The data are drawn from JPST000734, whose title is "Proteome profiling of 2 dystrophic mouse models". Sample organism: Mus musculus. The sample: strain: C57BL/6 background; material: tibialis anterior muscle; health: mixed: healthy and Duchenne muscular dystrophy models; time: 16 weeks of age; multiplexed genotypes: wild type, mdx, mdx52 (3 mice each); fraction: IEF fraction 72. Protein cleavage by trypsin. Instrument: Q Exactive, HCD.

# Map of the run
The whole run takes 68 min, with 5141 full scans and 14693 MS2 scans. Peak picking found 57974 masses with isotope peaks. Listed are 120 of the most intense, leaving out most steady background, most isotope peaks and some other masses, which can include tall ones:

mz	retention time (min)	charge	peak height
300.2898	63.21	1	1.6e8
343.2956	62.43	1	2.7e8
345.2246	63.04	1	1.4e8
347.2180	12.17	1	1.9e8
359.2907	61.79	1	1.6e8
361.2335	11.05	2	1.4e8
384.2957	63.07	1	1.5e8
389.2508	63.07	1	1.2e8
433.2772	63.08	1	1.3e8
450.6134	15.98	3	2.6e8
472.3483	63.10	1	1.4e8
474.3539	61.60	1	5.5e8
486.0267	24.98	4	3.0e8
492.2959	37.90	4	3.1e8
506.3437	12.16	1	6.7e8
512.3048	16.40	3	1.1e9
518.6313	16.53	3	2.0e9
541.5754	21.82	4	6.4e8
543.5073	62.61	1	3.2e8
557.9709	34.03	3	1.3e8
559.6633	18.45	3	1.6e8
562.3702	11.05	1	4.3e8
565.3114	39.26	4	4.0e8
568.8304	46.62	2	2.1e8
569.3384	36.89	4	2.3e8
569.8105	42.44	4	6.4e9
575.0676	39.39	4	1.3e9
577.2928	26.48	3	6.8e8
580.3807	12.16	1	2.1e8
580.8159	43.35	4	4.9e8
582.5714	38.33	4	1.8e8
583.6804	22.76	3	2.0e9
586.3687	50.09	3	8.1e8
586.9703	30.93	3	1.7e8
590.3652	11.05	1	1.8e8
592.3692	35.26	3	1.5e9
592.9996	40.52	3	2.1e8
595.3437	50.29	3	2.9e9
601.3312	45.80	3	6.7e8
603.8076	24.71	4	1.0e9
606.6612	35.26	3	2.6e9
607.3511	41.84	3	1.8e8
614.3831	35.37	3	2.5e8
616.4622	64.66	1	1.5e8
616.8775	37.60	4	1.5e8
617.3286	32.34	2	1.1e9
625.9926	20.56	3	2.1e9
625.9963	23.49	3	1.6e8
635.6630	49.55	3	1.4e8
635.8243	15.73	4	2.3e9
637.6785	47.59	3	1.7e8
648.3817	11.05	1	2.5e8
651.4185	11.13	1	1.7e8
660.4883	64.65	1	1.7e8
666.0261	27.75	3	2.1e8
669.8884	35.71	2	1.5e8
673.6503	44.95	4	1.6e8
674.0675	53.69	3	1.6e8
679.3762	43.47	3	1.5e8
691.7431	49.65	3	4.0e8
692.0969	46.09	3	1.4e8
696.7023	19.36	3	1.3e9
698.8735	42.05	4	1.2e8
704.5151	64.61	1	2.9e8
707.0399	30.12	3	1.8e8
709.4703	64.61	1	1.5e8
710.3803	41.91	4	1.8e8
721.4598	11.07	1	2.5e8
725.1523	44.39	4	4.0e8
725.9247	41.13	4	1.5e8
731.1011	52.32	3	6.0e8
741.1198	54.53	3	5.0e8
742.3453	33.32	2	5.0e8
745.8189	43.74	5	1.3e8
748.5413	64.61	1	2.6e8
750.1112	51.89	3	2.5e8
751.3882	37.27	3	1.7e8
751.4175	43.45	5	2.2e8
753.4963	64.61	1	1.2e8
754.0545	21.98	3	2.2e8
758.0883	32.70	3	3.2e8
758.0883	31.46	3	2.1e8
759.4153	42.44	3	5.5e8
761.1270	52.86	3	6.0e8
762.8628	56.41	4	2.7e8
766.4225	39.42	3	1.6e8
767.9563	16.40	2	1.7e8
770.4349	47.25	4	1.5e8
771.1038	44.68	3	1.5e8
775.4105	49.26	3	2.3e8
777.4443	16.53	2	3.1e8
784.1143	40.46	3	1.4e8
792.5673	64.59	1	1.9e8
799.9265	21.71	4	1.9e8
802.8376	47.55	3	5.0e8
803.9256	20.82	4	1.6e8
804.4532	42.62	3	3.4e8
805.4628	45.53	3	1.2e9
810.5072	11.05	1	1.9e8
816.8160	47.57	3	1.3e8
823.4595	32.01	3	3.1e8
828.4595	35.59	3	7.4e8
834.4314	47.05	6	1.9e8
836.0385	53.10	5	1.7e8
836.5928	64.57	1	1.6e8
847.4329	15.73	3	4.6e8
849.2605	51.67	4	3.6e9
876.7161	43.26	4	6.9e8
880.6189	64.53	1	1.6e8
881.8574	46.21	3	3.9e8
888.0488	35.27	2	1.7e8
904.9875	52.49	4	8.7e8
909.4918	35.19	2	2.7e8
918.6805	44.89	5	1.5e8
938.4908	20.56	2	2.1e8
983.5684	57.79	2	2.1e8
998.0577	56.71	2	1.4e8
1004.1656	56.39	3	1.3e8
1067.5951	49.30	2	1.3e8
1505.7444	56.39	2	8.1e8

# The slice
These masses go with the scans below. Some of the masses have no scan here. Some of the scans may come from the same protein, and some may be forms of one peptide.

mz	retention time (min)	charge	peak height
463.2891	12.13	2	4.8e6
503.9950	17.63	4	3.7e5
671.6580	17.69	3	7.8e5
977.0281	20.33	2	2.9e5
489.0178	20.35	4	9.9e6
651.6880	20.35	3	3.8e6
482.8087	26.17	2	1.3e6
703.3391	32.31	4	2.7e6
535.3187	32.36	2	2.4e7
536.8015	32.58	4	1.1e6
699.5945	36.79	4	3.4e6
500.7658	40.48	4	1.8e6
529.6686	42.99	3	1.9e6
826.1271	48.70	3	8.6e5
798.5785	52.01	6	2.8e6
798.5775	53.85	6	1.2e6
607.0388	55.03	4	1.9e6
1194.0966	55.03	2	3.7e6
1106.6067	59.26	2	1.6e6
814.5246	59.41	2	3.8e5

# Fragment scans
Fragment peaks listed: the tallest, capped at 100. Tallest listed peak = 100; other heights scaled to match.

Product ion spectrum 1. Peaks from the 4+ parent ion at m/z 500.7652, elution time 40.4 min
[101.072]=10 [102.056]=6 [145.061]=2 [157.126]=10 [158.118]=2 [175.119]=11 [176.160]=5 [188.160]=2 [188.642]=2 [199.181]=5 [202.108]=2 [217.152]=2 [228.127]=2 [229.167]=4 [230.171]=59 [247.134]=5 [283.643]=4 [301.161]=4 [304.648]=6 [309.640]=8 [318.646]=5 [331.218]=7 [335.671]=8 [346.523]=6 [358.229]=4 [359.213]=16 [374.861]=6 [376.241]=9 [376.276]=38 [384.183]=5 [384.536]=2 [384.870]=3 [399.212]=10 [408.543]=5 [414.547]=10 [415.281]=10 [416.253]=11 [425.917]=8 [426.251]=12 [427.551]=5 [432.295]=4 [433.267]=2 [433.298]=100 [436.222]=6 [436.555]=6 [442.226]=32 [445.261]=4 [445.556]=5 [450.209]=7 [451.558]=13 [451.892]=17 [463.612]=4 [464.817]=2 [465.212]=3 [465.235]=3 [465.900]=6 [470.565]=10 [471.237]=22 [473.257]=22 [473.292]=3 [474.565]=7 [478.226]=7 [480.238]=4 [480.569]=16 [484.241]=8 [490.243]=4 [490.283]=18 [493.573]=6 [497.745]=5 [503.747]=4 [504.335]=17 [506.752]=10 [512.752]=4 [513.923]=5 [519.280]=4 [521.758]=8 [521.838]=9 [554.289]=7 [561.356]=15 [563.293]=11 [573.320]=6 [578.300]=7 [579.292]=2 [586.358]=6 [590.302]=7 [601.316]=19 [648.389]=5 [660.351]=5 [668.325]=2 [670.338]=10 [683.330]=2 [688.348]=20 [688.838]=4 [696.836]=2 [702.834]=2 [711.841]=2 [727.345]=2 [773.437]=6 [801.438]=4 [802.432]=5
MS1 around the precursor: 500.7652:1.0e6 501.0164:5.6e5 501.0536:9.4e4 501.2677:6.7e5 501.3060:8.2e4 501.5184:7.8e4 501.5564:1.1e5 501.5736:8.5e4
What each peak is: nothing assigned
Putative peptide: unknown

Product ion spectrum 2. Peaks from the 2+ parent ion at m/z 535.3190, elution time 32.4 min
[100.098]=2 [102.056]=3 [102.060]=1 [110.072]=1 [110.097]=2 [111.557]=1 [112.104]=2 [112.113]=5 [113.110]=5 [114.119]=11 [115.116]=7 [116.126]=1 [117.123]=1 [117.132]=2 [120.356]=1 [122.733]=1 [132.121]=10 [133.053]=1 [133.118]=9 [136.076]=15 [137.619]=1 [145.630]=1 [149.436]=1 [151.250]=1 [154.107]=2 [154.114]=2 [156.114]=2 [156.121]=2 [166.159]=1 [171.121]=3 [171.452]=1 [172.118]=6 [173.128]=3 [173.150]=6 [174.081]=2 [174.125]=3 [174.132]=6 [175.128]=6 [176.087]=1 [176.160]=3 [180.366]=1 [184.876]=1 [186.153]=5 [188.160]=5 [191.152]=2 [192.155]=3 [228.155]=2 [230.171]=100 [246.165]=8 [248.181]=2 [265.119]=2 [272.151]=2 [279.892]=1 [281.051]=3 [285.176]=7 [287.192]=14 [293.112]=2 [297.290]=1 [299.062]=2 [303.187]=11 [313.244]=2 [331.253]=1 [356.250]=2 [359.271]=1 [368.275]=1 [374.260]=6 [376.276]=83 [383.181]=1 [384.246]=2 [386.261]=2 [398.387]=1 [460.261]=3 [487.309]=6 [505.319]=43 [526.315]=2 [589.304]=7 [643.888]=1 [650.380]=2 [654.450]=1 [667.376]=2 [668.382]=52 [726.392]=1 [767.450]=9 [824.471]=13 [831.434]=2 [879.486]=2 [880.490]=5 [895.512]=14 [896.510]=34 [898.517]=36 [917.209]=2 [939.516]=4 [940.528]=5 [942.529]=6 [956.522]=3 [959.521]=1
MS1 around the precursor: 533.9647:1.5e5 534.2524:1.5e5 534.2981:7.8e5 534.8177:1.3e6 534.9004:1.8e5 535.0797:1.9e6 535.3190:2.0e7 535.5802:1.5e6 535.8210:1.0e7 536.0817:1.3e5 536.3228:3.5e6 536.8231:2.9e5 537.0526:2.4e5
What each peak is: nothing assigned
Putative peptide: not identified

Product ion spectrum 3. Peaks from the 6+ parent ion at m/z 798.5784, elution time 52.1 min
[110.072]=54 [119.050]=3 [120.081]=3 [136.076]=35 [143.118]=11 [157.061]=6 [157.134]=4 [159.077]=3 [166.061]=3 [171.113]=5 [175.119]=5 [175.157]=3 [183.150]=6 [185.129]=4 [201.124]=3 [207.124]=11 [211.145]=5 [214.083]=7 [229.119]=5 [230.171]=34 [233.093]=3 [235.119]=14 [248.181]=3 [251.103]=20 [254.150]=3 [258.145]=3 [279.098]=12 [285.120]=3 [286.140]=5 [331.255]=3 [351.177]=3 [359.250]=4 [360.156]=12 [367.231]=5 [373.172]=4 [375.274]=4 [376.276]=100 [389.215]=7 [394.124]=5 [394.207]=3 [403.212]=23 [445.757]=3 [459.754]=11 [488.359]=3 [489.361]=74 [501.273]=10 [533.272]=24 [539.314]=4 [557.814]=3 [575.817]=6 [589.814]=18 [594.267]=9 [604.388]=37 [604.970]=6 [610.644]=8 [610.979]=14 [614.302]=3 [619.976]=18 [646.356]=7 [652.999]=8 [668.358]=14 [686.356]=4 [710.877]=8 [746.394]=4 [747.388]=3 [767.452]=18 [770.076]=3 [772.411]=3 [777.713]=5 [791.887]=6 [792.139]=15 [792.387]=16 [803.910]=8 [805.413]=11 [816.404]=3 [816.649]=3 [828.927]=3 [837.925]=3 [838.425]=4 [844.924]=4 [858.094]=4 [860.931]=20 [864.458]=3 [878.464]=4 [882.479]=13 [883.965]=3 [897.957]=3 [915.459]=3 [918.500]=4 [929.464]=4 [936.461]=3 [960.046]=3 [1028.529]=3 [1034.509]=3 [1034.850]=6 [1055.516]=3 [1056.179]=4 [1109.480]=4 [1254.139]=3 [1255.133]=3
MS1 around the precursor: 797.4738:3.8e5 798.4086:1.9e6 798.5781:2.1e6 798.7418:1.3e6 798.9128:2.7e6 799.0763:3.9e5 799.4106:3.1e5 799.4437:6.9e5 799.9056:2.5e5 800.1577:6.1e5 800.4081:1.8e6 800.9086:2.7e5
What each peak is: {"376.276": "y1 +K[TMT6plex]", "489.361": "y2 +I", "604.388": "y3 +D", "767.452": "y4 +Y", "882.479": "y5 +D", "367.231": "b1 +[TMT6plex]-H", "539.314": "b3 +TA", "668.358": "b4 +E", "805.413": "b5 +H", "403.212": "b5^2", "918.500": "b6 +L", "459.754": "b6^2", "533.272": "b7^2 +M[Oxidation]", "589.814": "b8^2 +L", "646.356": "b9^2 +L", "710.877": "b10^2 +E", "746.394": "b11^2 +A", "803.910": "b12^2 +D", "860.931": "b13^2 +N", "929.464": "b14^2 +H", "619.976": "b14^3", "652.999": "b15^3 +V", "1028.529": "b16^2 +V", "1055.516": "b25^3", "359.250": "y1-17", "394.207": "b5-18^2", "143.118": "internal-GI-28", "157.134": "internal-LA-28", "159.077": "internal-AS", "171.113": "internal-GI", "183.150": "internal-PI-28", "185.129": "internal-LA", "201.124": "internal-ID-28", "207.124": "internal-PH-28", "211.145": "internal-PI", "229.119": "internal-ID", "235.119": "internal-PH", "251.103": "internal-DY-28", "258.145": "internal-SGI", "279.098": "internal-DY", "286.140": "internal-GID", "351.177": "internal-NHV", "360.156": "internal-PFD", "373.172": "internal-SGID", "394.124": "internal-DYD", "594.267": "internal-PHPFD", "110.072": "imm. H", "120.081": "imm. F", "136.076": "imm. Y", "230.171": "tag ion"}
Putative peptide: [TMT6plex]-HTAEHLM[Oxidation]LLEADNHVVNC[Carbamidomethyl]LQPHPFDPILASSGIDYDIK[TMT6plex] selected as M+2
Estimated probability: 0.95
Alternatives: nothing close

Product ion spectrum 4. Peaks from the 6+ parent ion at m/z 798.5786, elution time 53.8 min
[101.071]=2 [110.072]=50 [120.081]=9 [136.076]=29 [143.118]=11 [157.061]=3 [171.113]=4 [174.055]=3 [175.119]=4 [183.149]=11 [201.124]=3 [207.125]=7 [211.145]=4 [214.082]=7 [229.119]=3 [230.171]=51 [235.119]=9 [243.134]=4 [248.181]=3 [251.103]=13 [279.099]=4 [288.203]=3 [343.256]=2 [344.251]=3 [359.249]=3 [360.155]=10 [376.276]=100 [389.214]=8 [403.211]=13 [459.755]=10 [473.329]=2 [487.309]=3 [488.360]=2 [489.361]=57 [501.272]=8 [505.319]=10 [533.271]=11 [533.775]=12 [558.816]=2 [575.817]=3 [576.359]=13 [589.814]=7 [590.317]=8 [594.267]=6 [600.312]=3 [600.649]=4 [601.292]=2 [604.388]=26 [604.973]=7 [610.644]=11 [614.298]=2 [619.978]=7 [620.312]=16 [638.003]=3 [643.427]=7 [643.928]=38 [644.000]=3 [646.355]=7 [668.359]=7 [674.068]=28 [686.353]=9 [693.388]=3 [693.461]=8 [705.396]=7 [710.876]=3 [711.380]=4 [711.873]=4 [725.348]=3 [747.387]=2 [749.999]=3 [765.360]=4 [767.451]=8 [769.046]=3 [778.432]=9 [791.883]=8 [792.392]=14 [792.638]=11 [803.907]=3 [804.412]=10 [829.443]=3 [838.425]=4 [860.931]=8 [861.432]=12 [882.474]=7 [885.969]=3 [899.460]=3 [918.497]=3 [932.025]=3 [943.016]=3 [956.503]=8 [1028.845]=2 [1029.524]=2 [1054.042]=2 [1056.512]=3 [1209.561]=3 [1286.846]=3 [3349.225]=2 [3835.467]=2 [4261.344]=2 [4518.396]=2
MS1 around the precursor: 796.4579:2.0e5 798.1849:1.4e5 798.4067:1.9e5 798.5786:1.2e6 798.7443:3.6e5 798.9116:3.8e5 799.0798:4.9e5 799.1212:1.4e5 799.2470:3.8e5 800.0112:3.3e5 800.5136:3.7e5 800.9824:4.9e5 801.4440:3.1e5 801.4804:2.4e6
What each peak is: {"376.276": "y1 +K[TMT6plex]", "489.361": "y2 +I", "604.388": "y3 +D", "767.451": "y4 +Y", "882.474": "y5 +D", "668.359": "b4", "403.211": "b5^2 +H", "918.497": "b6 +L", "459.755": "b6^2", "533.271": "b7^2 +M[Oxidation]", "589.814": "b8^2 +L", "646.355": "b9^2 +L", "710.876": "b10^2 +E", "803.907": "b12^2 +AD", "860.931": "b13^2 +N", "619.978": "b14^3 +H", "359.249": "y1-17", "143.118": "internal-GI-28", "171.113": "internal-GI", "183.149": "internal-PI-28", "201.124": "internal-ID-28", "207.125": "internal-PH-28", "211.145": "internal-PI", "229.119": "internal-ID", "235.119": "internal-PH", "243.134": "internal-LE", "251.103": "internal-DY-28", "279.099": "internal-DY", "360.155": "internal-PFD", "594.267": "internal-PHPFD", "101.071": "imm. Q", "110.072": "imm. H", "120.081": "imm. F", "136.076": "imm. Y", "230.171": "tag ion", "533.775": "b7^2 iso1", "590.317": "b8^2 iso1", "620.312": "b14^3 iso1", "711.380": "b10^2 iso1", "804.412": "b12^2 iso1", "861.432": "b13^2 iso1"}
Putative peptide: [TMT6plex]-HTAEHLM[Oxidation]LLEADNHVVNC[Carbamidomethyl]LQPHPFDPILASSGIDYDIK[TMT6plex] selected as M+2
Estimated probability: 0.85
Alternatives: nothing close

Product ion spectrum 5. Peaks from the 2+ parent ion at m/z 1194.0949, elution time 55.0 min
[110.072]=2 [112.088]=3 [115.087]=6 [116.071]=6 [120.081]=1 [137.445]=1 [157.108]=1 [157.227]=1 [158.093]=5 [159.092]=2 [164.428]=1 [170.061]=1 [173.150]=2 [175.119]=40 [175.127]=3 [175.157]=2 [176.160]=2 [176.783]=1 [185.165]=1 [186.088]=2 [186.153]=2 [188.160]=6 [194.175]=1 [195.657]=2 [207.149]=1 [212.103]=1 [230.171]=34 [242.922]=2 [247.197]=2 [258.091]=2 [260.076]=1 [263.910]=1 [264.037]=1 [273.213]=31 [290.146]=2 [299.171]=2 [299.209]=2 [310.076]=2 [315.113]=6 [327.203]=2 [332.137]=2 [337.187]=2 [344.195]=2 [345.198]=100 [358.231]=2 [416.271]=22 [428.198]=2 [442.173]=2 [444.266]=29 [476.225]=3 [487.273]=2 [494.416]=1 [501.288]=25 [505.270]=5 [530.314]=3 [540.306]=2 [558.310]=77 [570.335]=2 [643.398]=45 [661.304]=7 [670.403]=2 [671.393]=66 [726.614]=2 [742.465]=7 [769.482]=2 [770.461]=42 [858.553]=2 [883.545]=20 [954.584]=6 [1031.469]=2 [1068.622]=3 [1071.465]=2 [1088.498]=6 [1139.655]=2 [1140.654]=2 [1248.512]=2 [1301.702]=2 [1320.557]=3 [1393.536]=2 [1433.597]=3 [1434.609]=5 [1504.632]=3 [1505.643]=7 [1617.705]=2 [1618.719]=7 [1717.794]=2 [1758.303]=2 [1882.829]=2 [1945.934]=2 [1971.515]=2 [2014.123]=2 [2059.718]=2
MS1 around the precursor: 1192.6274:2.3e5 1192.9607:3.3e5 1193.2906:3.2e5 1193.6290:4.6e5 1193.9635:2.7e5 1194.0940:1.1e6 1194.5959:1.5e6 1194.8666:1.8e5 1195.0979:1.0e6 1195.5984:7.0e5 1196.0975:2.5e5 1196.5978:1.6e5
What each peak is: {"175.119": "y1 +R", "290.146": "y2 +D", "476.225": "y3 +W", "661.304": "y5 +GQ", "1031.469": "y8 +PC[Carbamidomethyl]I", "1088.498": "y9 +G", "1248.512": "y10 +C[Carbamidomethyl]", "1433.597": "y12 +NA", "1504.632": "y13 +A", "1617.705": "y14 +L", "345.198": "b1 +[TMT6plex]-D", "444.266": "b2 +V", "501.288": "b3 +G", "558.310": "b4 +G", "671.393": "b5 +I", "770.461": "b6 +V", "883.545": "b7 +L", "954.584": "b8 +A", "1068.622": "b9 +N", "1139.655": "b10 +A", "157.108": "y1-18", "158.093": "y1-17", "1071.465": "y9-17", "540.306": "b4-18", "416.271": "a2", "530.314": "a4", "643.398": "a5", "742.465": "a6", "186.088": "internal-AN", "258.091": "internal-PC[Carbamidomethyl]", "299.171": "internal-LAN", "315.113": "internal-C[Carbamidomethyl]GP", "327.203": "internal-VGGI", "428.198": "internal-GPC[Carbamidomethyl]I", "112.088": "imm. R-17", "159.092": "imm. W", "230.171": "tag ion", "1140.654": "b10 iso1"}
Putative peptide: [TMT6plex]-DVGGIVLANAC[Carbamidomethyl]GPC[Carbamidomethyl]IGQWDR
Estimated probability: 0.99
Alternatives: nothing close

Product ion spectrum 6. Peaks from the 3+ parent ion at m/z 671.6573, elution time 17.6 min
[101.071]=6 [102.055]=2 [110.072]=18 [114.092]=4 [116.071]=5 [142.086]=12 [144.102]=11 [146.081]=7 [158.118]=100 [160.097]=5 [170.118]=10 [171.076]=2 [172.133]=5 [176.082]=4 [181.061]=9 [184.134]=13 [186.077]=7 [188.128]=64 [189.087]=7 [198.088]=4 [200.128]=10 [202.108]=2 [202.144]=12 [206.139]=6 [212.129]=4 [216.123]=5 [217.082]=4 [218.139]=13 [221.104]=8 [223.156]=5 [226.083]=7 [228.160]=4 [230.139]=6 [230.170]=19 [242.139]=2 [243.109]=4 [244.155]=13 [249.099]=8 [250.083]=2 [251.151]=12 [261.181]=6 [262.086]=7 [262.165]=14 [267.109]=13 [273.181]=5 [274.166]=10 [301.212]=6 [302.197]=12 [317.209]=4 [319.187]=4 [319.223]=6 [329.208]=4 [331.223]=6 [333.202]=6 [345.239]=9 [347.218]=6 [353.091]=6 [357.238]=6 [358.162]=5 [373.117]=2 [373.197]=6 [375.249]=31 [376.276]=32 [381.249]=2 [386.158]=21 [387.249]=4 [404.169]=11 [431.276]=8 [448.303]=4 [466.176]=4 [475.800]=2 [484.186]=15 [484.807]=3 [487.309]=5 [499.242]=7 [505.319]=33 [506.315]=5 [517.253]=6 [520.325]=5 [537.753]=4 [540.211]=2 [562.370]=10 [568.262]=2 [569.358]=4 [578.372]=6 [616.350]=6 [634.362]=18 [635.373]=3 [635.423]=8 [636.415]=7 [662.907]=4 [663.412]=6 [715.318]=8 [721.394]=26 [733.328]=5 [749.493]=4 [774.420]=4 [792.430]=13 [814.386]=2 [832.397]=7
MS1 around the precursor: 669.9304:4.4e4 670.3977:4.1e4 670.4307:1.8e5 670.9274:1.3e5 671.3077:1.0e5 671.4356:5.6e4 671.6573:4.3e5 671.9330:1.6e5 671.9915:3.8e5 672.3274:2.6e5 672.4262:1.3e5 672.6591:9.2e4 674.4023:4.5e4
What each peak is: {"376.276": "y1 +K[TMT6plex]", "505.319": "y2 +E", "634.362": "y3 +E", "721.394": "y4 +S", "792.430": "y5 +A", "267.109": "b2 +EH", "404.169": "b3 +H", "517.253": "b4 +L", "733.328": "b6 +SE", "832.397": "b7 +V", "537.753": "b9^2 +QN", "487.309": "y2-18", "244.155": "y2-18^2", "616.350": "y3-18", "774.420": "y5-18", "249.099": "b2-18", "386.158": "b3-18", "499.242": "b4-18", "715.318": "b6-18", "358.162": "b6-18^2", "814.386": "b7-18", "102.055": "a1", "101.071": "imm. Q", "110.072": "imm. H", "230.170": "tag ion"}
Putative peptide: EHHLSEVQNM[Oxidation]ASEEK[TMT6plex]
Estimated probability: 0.99
Alternatives: nothing close

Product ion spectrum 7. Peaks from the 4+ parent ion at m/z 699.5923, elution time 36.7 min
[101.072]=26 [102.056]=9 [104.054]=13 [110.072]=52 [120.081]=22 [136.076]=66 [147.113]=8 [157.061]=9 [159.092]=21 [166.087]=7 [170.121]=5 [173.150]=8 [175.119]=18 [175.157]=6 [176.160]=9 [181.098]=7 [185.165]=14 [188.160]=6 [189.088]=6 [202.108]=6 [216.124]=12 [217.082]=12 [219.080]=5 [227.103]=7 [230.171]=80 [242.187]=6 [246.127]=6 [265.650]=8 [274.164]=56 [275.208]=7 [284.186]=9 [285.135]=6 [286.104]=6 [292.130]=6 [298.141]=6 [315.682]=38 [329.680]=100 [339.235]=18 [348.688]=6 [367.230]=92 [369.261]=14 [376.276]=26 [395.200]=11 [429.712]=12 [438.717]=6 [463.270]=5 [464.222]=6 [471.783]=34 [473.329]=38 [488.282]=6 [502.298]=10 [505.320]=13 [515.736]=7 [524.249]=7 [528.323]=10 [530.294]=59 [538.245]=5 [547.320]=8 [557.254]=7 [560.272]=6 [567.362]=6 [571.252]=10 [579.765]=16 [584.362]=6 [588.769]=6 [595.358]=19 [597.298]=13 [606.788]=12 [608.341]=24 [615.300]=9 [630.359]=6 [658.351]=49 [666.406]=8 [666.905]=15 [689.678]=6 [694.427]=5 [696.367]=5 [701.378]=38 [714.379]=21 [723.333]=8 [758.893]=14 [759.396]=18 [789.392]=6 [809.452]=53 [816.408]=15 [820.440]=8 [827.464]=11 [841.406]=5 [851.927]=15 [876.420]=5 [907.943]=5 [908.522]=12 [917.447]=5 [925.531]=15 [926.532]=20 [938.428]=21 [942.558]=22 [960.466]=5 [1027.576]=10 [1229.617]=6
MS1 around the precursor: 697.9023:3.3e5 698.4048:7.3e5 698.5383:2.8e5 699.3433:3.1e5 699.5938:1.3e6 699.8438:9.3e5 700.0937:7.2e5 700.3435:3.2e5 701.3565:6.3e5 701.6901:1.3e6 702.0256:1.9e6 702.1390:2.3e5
What each peak is: {"376.276": "y1 +K[TMT6plex]", "473.329": "y2 +P", "942.558": "y6", "471.783": "y6^2", "528.323": "y7^2 +I", "608.341": "y8^2 +C[Carbamidomethyl]", "701.378": "y9^2 +W", "758.893": "y10^2 +D", "816.408": "y11^2 +D", "851.927": "y12^2 +A", "367.230": "b1 +[TMT6plex]-H", "530.294": "b2 +Y", "265.650": "b2^2", "658.351": "b3 +Q", "329.680": "b3^2", "789.392": "b4 +M", "395.200": "b4^2", "876.420": "b5 +S", "438.717": "b5^2", "584.362": "y3-18", "925.531": "y6-17", "463.270": "y6-17^2", "429.712": "b5-18^2", "538.245": "b7-17^2", "339.235": "a1", "502.298": "a2", "630.359": "a3", "189.088": "internal-SE-28", "217.082": "internal-SE", "219.080": "internal-MS", "227.103": "internal-EP", "292.130": "internal-YQ", "557.254": "internal-WC[Carbamidomethyl]IP", "101.072": "imm. Q", "102.056": "imm. E", "104.054": "imm. M", "110.072": "imm. H", "136.076": "imm. Y", "159.092": "imm. W", "230.171": "tag ion", "759.396": "y10^2 iso1", "926.532": "y6-17 iso1"}
Putative peptide: [TMT6plex]-HYQMSSEADDWC[Carbamidomethyl]IPSREPK[TMT6plex] selected as M+1
Estimated probability: 0.99
Alternatives: nothing close

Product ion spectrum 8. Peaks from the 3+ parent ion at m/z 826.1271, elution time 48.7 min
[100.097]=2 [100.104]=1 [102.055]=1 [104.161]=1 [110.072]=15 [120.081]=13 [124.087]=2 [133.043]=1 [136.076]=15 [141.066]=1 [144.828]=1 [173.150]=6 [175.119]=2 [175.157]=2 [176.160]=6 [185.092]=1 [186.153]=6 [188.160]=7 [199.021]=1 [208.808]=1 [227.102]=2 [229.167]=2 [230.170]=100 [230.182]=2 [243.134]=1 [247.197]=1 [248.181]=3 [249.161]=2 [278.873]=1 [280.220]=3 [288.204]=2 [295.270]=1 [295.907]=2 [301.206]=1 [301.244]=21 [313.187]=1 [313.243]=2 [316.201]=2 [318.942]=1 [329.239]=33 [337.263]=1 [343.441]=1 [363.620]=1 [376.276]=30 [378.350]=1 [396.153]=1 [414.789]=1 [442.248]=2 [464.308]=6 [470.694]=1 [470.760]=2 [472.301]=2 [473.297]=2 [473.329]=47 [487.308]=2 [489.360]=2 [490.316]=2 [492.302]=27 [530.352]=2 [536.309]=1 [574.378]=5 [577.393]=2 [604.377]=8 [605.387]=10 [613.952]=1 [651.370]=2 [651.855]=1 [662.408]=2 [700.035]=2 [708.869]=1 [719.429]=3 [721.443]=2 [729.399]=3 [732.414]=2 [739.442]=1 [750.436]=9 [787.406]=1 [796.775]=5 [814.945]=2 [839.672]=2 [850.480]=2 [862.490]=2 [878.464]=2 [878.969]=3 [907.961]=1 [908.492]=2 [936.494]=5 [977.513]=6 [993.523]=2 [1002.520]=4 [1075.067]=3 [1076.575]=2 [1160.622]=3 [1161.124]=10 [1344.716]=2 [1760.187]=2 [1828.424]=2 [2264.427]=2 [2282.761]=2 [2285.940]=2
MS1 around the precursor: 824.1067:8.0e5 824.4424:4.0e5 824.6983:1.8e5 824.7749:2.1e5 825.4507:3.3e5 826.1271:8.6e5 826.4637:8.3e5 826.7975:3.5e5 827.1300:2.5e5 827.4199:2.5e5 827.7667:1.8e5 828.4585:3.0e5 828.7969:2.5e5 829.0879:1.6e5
What each peak is: {"376.276": "y1 +K[TMT6plex]", "473.329": "y2 +P", "574.378": "y3 +T", "721.443": "y4 +F", "850.480": "y5 +E", "604.377": "y6^2 +K[TMT6plex]", "750.436": "y8^2 +YE", "936.494": "y12^2", "329.239": "b1 +[TMT6plex]-V", "492.302": "b2 +Y", "605.387": "b3 +I", "662.408": "b4 +G", "719.429": "b5 +G", "862.490": "b6 +E[Methyl]", "977.513": "b7 +D", "878.464": "b11^2", "1002.520": "b13^2 +FT", "993.523": "b13-18^2", "301.244": "a1", "464.308": "a2", "577.393": "a3", "487.308": "internal-EK[TMT6plex]", "102.055": "imm. E", "120.081": "imm. F", "136.076": "imm. Y", "230.170": "tag ion", "878.969": "b11^2 iso1"}
Putative peptide: [TMT6plex]-VYIGGE[Methyl]DYEK[TMT6plex]EFTPK[TMT6plex]
Estimated probability: 0.85
Alternatives: [TMT6plex]-VYIGGED[Methyl]YEK[TMT6plex]EFTPK[TMT6plex], 0.05

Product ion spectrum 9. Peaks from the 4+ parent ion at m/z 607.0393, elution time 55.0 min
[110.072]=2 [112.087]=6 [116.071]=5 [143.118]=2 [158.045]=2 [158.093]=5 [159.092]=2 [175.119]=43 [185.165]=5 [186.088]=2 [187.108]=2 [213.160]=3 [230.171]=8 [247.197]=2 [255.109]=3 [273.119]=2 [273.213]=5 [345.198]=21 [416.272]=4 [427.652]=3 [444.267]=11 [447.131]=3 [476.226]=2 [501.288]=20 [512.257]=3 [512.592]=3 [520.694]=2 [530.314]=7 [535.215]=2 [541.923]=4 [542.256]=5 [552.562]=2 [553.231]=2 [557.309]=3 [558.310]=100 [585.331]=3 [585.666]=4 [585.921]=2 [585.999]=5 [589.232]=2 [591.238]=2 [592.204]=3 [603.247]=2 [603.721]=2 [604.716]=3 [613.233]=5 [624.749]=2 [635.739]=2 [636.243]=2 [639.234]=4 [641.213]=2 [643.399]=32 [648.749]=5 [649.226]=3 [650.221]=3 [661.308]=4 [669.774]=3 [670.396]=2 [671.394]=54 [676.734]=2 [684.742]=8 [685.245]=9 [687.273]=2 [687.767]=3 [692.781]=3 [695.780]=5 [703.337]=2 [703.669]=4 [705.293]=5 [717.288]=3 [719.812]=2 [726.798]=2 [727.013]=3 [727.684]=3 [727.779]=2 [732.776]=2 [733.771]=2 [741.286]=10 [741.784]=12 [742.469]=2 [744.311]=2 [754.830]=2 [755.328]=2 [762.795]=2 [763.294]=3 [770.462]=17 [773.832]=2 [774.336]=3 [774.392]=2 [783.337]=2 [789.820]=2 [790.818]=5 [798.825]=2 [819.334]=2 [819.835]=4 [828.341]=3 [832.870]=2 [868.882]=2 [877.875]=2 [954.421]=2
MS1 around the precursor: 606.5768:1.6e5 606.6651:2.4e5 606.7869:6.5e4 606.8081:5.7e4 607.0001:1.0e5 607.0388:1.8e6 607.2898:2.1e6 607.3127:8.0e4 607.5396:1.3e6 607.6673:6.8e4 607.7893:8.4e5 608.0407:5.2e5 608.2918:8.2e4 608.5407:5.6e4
What each peak is: nothing assigned
Putative peptide: no reliable match

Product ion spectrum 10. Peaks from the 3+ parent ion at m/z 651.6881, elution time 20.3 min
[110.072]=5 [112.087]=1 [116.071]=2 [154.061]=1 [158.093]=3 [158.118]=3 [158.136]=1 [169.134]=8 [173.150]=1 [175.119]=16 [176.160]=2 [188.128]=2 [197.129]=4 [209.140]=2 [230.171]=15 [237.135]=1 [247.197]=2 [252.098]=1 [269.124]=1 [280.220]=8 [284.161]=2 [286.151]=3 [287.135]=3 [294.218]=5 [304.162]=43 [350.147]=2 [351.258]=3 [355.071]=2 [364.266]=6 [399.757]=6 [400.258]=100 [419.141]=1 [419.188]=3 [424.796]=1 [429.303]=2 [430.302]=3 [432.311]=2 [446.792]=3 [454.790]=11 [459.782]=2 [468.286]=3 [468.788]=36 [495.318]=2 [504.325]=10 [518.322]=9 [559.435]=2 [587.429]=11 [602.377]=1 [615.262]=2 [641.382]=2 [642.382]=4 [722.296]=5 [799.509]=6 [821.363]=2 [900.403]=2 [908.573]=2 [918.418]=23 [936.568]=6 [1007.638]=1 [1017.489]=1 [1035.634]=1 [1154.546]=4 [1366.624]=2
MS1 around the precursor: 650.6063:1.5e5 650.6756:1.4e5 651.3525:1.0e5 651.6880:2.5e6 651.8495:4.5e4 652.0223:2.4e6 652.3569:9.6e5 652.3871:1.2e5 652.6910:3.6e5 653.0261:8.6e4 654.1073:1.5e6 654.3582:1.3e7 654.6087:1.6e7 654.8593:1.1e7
What each peak is: {"175.119": "y1 +R", "304.162": "y2 +E", "419.188": "y3 +D", "722.296": "y6 +SSE", "821.363": "y7 +V", "918.418": "y8 +P", "1017.489": "y9 +V", "1154.546": "y10 +H", "1366.624": "y12 +PD", "587.429": "b1 +[TMT6plex]-K[TMT6plex]", "294.218": "b1^2", "799.509": "b3 +PD", "400.258": "b3^2", "936.568": "b4 +H", "468.788": "b4^2", "1035.634": "b5 +V", "518.322": "b5^2", "158.093": "y1-17", "286.151": "y2-18", "287.135": "y2-17", "900.403": "y8-18", "459.782": "b4-18^2", "559.435": "a1", "908.573": "a4", "1007.638": "a5", "169.134": "internal-VP-28", "197.129": "internal-VP", "209.140": "internal-HV-28", "237.135": "internal-HV", "284.161": "internal-PVS", "350.147": "internal-PDH", "419.141": "internal-SSED", "615.262": "internal-PVSSED", "110.072": "imm. H", "112.087": "imm. R-17", "230.171": "tag ion"}
Putative peptide: [TMT6plex]-K[TMT6plex]PDHVPVSSEDER
Estimated probability: 0.99
Alternatives: nothing close

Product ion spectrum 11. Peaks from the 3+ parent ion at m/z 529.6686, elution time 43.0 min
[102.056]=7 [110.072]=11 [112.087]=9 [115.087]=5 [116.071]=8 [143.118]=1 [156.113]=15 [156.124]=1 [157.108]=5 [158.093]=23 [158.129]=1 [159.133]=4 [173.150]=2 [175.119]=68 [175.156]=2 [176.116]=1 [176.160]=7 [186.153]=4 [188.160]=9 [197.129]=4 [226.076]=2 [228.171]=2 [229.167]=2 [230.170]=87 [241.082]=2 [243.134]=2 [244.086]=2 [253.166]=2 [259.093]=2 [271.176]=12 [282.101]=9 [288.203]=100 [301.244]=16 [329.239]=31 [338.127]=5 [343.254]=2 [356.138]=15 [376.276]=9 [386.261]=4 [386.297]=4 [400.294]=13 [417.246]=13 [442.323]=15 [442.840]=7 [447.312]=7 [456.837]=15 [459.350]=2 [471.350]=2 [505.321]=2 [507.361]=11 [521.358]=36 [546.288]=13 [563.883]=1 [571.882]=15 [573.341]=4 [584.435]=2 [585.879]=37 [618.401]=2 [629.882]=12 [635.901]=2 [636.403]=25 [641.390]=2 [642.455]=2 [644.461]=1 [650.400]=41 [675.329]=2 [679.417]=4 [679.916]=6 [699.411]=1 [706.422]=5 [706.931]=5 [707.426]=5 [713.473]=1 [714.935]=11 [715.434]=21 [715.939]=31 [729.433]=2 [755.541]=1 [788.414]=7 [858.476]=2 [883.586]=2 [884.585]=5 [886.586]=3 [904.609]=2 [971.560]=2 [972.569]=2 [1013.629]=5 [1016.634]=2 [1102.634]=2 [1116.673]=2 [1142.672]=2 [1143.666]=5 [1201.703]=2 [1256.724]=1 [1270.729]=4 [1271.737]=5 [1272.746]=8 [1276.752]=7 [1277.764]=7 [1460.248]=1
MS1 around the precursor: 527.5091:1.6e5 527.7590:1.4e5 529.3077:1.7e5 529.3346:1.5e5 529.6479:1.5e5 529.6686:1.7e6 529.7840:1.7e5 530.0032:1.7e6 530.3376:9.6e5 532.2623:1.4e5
What each peak is: {"175.119": "y1 +R", "288.203": "y2 +L", "417.246": "y3 +E", "546.288": "y4 +E", "675.329": "y5 +E", "788.414": "y6 +L", "573.341": "y7^2 +K[TMT6plex]", "629.882": "y8^2 +I", "329.239": "b1 +[TMT6plex]-V", "442.323": "b2 +I", "400.294": "b3^2 +K[TMT6plex]", "456.837": "b4^2 +L", "521.358": "b5^2 +E", "585.879": "b6^2 +E", "650.400": "b7^2 +E", "157.108": "y1-18", "158.093": "y1-17", "271.176": "y2-17", "641.390": "b7-18^2", "301.244": "a1", "241.082": "internal-EE-18", "243.134": "internal-LE", "259.093": "internal-EE", "471.350": "internal-IK[TMT6plex]", "584.435": "internal-IK[TMT6plex]L", "713.473": "internal-IK[TMT6plex]LE", "729.433": "internal-K[TMT6plex]LEE", "102.056": "imm. E", "112.087": "imm. R-17", "230.170": "tag ion"}
Putative peptide: [TMT6plex]-VIK[TMT6plex]LEEELR
Estimated probability: 0.99
Alternatives: nothing close

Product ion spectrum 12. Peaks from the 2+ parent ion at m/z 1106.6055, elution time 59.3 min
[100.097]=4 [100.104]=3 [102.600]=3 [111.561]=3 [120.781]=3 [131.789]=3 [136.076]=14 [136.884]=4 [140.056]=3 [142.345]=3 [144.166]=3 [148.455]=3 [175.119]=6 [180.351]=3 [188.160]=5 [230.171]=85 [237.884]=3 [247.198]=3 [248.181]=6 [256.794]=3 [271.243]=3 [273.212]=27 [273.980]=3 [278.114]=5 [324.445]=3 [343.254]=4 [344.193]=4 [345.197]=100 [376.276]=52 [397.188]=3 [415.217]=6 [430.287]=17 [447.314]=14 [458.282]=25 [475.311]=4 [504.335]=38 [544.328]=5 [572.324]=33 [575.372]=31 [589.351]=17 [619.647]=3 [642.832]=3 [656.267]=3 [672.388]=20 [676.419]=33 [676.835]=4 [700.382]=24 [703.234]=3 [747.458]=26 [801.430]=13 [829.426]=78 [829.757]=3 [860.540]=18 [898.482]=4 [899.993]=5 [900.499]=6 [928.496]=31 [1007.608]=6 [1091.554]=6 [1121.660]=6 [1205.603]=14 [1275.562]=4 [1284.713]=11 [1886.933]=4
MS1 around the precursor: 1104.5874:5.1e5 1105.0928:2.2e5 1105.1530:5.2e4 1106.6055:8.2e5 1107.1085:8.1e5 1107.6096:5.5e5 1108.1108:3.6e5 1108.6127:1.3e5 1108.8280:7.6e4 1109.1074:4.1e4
What each peak is: {"376.276": "y1 +K[TMT6plex]", "447.314": "y2 +A", "504.335": "y3 +G", "575.372": "y4 +A", "676.419": "y5 +T", "747.458": "y6 +A", "860.540": "y7 +L", "1007.608": "y8 +F", "1121.660": "y9 +N", "1284.713": "y10 +Y", "345.197": "b1 +[TMT6plex]-D", "458.282": "b2 +I", "572.324": "b3 +N", "700.382": "b4 +Q", "829.426": "b5 +E", "928.496": "b6 +V", "1091.554": "b7 +Y", "1205.603": "b8 +N", "430.287": "a2", "544.328": "a3", "672.388": "a4", "801.430": "a5", "900.499": "a6", "278.114": "internal-YN", "136.076": "imm. Y", "230.171": "tag ion"}
Putative peptide: [TMT6plex]-DINQEVYNFLATAGAK[TMT6plex]
Estimated probability: 0.99
Alternatives: nothing close

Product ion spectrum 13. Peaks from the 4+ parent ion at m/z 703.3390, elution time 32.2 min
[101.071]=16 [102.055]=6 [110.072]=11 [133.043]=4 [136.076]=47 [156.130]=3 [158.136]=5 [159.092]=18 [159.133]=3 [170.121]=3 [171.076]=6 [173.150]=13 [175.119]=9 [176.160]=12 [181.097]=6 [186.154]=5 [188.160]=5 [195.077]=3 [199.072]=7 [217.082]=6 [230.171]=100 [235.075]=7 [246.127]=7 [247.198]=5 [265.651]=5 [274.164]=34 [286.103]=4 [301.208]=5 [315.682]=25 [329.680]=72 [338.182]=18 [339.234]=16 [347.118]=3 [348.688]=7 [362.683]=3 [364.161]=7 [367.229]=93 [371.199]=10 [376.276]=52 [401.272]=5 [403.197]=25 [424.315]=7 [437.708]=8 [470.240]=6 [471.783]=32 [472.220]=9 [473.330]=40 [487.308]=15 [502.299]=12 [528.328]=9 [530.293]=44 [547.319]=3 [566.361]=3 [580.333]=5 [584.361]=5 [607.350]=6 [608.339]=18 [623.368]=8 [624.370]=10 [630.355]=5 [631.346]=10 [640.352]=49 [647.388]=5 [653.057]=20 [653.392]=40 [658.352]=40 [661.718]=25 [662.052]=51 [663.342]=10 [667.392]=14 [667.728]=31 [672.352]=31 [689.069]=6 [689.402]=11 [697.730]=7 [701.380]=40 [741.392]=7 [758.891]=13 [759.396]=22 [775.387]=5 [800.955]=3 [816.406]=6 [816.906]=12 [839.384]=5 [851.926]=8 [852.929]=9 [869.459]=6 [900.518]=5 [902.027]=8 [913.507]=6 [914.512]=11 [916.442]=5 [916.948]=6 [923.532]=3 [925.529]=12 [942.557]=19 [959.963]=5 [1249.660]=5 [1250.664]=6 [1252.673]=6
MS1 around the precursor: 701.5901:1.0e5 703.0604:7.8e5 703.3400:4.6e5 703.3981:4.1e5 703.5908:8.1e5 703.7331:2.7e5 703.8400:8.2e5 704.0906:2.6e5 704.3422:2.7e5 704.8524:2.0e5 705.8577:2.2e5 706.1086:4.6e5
What each peak is: {"376.276": "y1 +K[TMT6plex]", "473.330": "y2 +P", "942.557": "y6", "471.783": "y6^2", "528.328": "y7^2 +I", "608.339": "y8^2 +C[Carbamidomethyl]", "701.380": "y9^2 +W", "758.891": "y10^2 +D", "816.406": "y11^2 +D", "851.926": "y12^2 +A", "916.442": "y13^2 +E", "959.963": "y14^2 +S", "367.229": "b1 +[TMT6plex]-H", "530.293": "b2 +Y", "265.651": "b2^2", "658.352": "b3 +Q", "329.680": "b3^2", "403.197": "b4^2 +M[Oxidation]", "584.361": "y3-18", "925.529": "y6-17", "741.392": "b4-64", "437.708": "b5-18^2", "339.234": "a1", "502.299": "a2", "630.355": "a3", "199.072": "internal-SE-18", "217.082": "internal-SE", "235.075": "internal-M[Oxidation]S", "347.118": "internal-WC[Carbamidomethyl]", "101.071": "imm. Q", "102.055": "imm. E", "110.072": "imm. H", "133.043": "imm. C(cam)", "136.076": "imm. Y", "159.092": "imm. W", "230.171": "tag ion", "759.396": "y10^2 iso1", "916.948": "y13^2 iso1"}
Putative peptide: [TMT6plex]-HYQM[Oxidation]SSEADDWC[Carbamidomethyl]IPSREPK[TMT6plex]
Estimated probability: 0.99
Alternatives: nothing close

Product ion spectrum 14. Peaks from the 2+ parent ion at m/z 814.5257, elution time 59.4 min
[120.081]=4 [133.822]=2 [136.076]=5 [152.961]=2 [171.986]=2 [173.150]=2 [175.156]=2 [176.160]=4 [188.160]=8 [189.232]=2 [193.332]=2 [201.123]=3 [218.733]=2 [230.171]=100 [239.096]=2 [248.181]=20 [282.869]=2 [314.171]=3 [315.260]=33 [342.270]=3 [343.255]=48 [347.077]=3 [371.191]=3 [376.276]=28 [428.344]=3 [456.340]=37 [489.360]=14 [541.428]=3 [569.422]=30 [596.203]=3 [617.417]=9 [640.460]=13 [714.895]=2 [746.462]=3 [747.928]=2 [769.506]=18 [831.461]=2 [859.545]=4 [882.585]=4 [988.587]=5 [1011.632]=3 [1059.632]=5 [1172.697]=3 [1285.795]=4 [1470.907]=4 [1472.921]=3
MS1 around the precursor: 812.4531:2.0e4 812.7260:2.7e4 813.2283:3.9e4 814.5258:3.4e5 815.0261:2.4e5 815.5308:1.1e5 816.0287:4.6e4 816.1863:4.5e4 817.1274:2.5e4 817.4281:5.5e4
What each peak is: {"376.276": "y1 +K[TMT6plex]", "489.360": "y2 +L", "617.417": "y3 +Q", "746.462": "y4 +E", "859.545": "y5 +L", "988.587": "y6 +E", "1059.632": "y7 +A", "1285.795": "y9 +LL", "343.255": "b1 +[TMT6plex]-I", "456.340": "b2 +L", "569.422": "b3 +L", "640.460": "b4 +A", "769.506": "b5 +E", "882.585": "b6 +L", "1011.632": "b7 +E", "315.260": "a1", "428.344": "a2", "541.428": "a3", "314.171": "internal-LAE", "371.191": "internal-LEQ", "230.171": "tag ion"}
Putative peptide: [TMT6plex]-ILLAELEQLK[TMT6plex]
Estimated probability: 0.99
Alternatives: nothing close

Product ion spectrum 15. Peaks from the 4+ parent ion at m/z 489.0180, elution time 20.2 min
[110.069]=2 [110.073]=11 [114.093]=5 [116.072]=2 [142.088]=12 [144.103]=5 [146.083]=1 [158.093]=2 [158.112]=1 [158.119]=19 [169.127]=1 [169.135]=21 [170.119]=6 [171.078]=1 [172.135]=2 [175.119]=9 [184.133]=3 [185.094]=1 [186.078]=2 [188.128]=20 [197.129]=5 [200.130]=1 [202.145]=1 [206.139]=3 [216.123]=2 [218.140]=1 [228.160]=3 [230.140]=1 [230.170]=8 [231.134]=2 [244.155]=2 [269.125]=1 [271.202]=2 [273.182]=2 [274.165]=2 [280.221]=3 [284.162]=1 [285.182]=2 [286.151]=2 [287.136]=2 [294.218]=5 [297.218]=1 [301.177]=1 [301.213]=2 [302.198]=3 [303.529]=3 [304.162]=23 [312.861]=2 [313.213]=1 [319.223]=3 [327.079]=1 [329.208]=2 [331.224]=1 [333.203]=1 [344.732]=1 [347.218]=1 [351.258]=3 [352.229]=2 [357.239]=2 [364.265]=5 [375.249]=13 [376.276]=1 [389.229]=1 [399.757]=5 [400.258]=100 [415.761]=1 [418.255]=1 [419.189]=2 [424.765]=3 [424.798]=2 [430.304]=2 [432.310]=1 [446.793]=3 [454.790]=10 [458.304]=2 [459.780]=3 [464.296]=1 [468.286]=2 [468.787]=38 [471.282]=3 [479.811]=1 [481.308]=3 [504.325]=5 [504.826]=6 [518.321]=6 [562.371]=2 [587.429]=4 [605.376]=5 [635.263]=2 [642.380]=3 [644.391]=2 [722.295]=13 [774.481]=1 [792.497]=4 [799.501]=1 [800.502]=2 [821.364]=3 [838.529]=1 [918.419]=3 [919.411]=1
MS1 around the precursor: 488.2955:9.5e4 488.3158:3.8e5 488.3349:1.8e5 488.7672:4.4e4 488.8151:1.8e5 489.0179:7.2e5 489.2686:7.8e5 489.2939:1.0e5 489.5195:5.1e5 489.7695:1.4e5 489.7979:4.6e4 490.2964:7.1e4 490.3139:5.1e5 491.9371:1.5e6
Same neutral mass as scan 10, in a different charge state and at about the same time. Recurring here: scan 10's b4^2, b5^2, y1, y2, y3, y6, y7 and y8.
What each peak is: {"175.119": "y1 +R", "304.162": "y2 +E", "419.189": "y3 +D", "635.263": "y5 +SE", "722.295": "y6 +S", "821.364": "y7 +V", "918.419": "y8 +P", "587.429": "b1 +[TMT6plex]-K[TMT6plex]", "294.218": "b1^2", "799.501": "b3 +PD", "400.258": "b3^2", "468.787": "b4^2 +H", "312.861": "b4^3", "518.321": "b5^2 +V", "158.093": "y1-17", "286.151": "y2-18", "287.136": "y2-17", "459.780": "b4-18^2", "169.135": "internal-VP-28", "197.129": "internal-VP", "284.162": "internal-PVS", "110.073": "imm. H", "230.170": "tag ion"}
Putative peptide: [TMT6plex]-K[TMT6plex]PDHVPVSSEDER
Estimated probability: 0.99
Alternatives: nothing close

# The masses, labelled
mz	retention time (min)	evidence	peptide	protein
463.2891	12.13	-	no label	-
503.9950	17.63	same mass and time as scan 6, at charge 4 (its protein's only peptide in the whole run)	EHHLSEVQNM[Oxidation]ASEEK[TMT6plex]	Idh3b (rests on one peptide)
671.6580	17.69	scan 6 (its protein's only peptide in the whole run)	EHHLSEVQNM[Oxidation]ASEEK[TMT6plex]	Idh3b (rests on one peptide)
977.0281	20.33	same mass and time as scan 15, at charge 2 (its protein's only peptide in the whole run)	[TMT6plex]-K[TMT6plex]PDHVPVSSEDER	Uba6 (rests on one peptide)
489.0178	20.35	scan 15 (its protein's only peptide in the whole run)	[TMT6plex]-K[TMT6plex]PDHVPVSSEDER	Uba6 (rests on one peptide)
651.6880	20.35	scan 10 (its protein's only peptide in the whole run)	[TMT6plex]-K[TMT6plex]PDHVPVSSEDER	Uba6 (rests on one peptide)
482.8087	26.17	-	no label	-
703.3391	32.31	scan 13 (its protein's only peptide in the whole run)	[TMT6plex]-HYQM[Oxidation]SSEADDWC[Carbamidomethyl]IPSREPK[TMT6plex]	Pdk4 (rests on one peptide)
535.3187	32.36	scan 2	no label	-
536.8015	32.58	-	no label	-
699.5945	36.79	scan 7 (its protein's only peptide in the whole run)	[TMT6plex]-HYQMSSEADDWC[Carbamidomethyl]IPSREPK[TMT6plex] selected as M+1	Pdk4 (rests on one peptide)
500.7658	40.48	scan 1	no label	-
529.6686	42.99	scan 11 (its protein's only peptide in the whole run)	[TMT6plex]-VIK[TMT6plex]LEEELR	Amotl1 (rests on one peptide)
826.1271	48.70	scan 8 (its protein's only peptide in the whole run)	[TMT6plex]-VYIGGE[Methyl]DYEK[TMT6plex]EFTPK[TMT6plex] (site uncertain)	Inmt (rests on one peptide)
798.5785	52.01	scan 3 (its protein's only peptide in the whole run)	[TMT6plex]-HTAEHLM[Oxidation]LLEADNHVVNC[Carbamidomethyl]LQPHPFDPILASSGIDYDIK[TMT6plex] selected as M+2	Dcaf6 (rests on one peptide)
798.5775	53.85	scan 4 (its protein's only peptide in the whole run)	[TMT6plex]-HTAEHLM[Oxidation]LLEADNHVVNC[Carbamidomethyl]LQPHPFDPILASSGIDYDIK[TMT6plex] selected as M+2	Dcaf6 (rests on one peptide)
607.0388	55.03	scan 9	no label	-
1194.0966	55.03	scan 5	[TMT6plex]-DVGGIVLANAC[Carbamidomethyl]GPC[Carbamidomethyl]IGQWDR	Aco2
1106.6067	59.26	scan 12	[TMT6plex]-DINQEVYNFLATAGAK[TMT6plex]	Aco2
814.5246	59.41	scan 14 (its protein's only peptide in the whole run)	[TMT6plex]-ILLAELEQLK[TMT6plex]	Vim (rests on one peptide)

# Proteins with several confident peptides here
- Scans 5 and 12: 2 peptides of Aconitate hydratase, mitochondrial (Aco2, Q99KI0). These scans cover residues 145-160 and 438-457 of its 780 residues.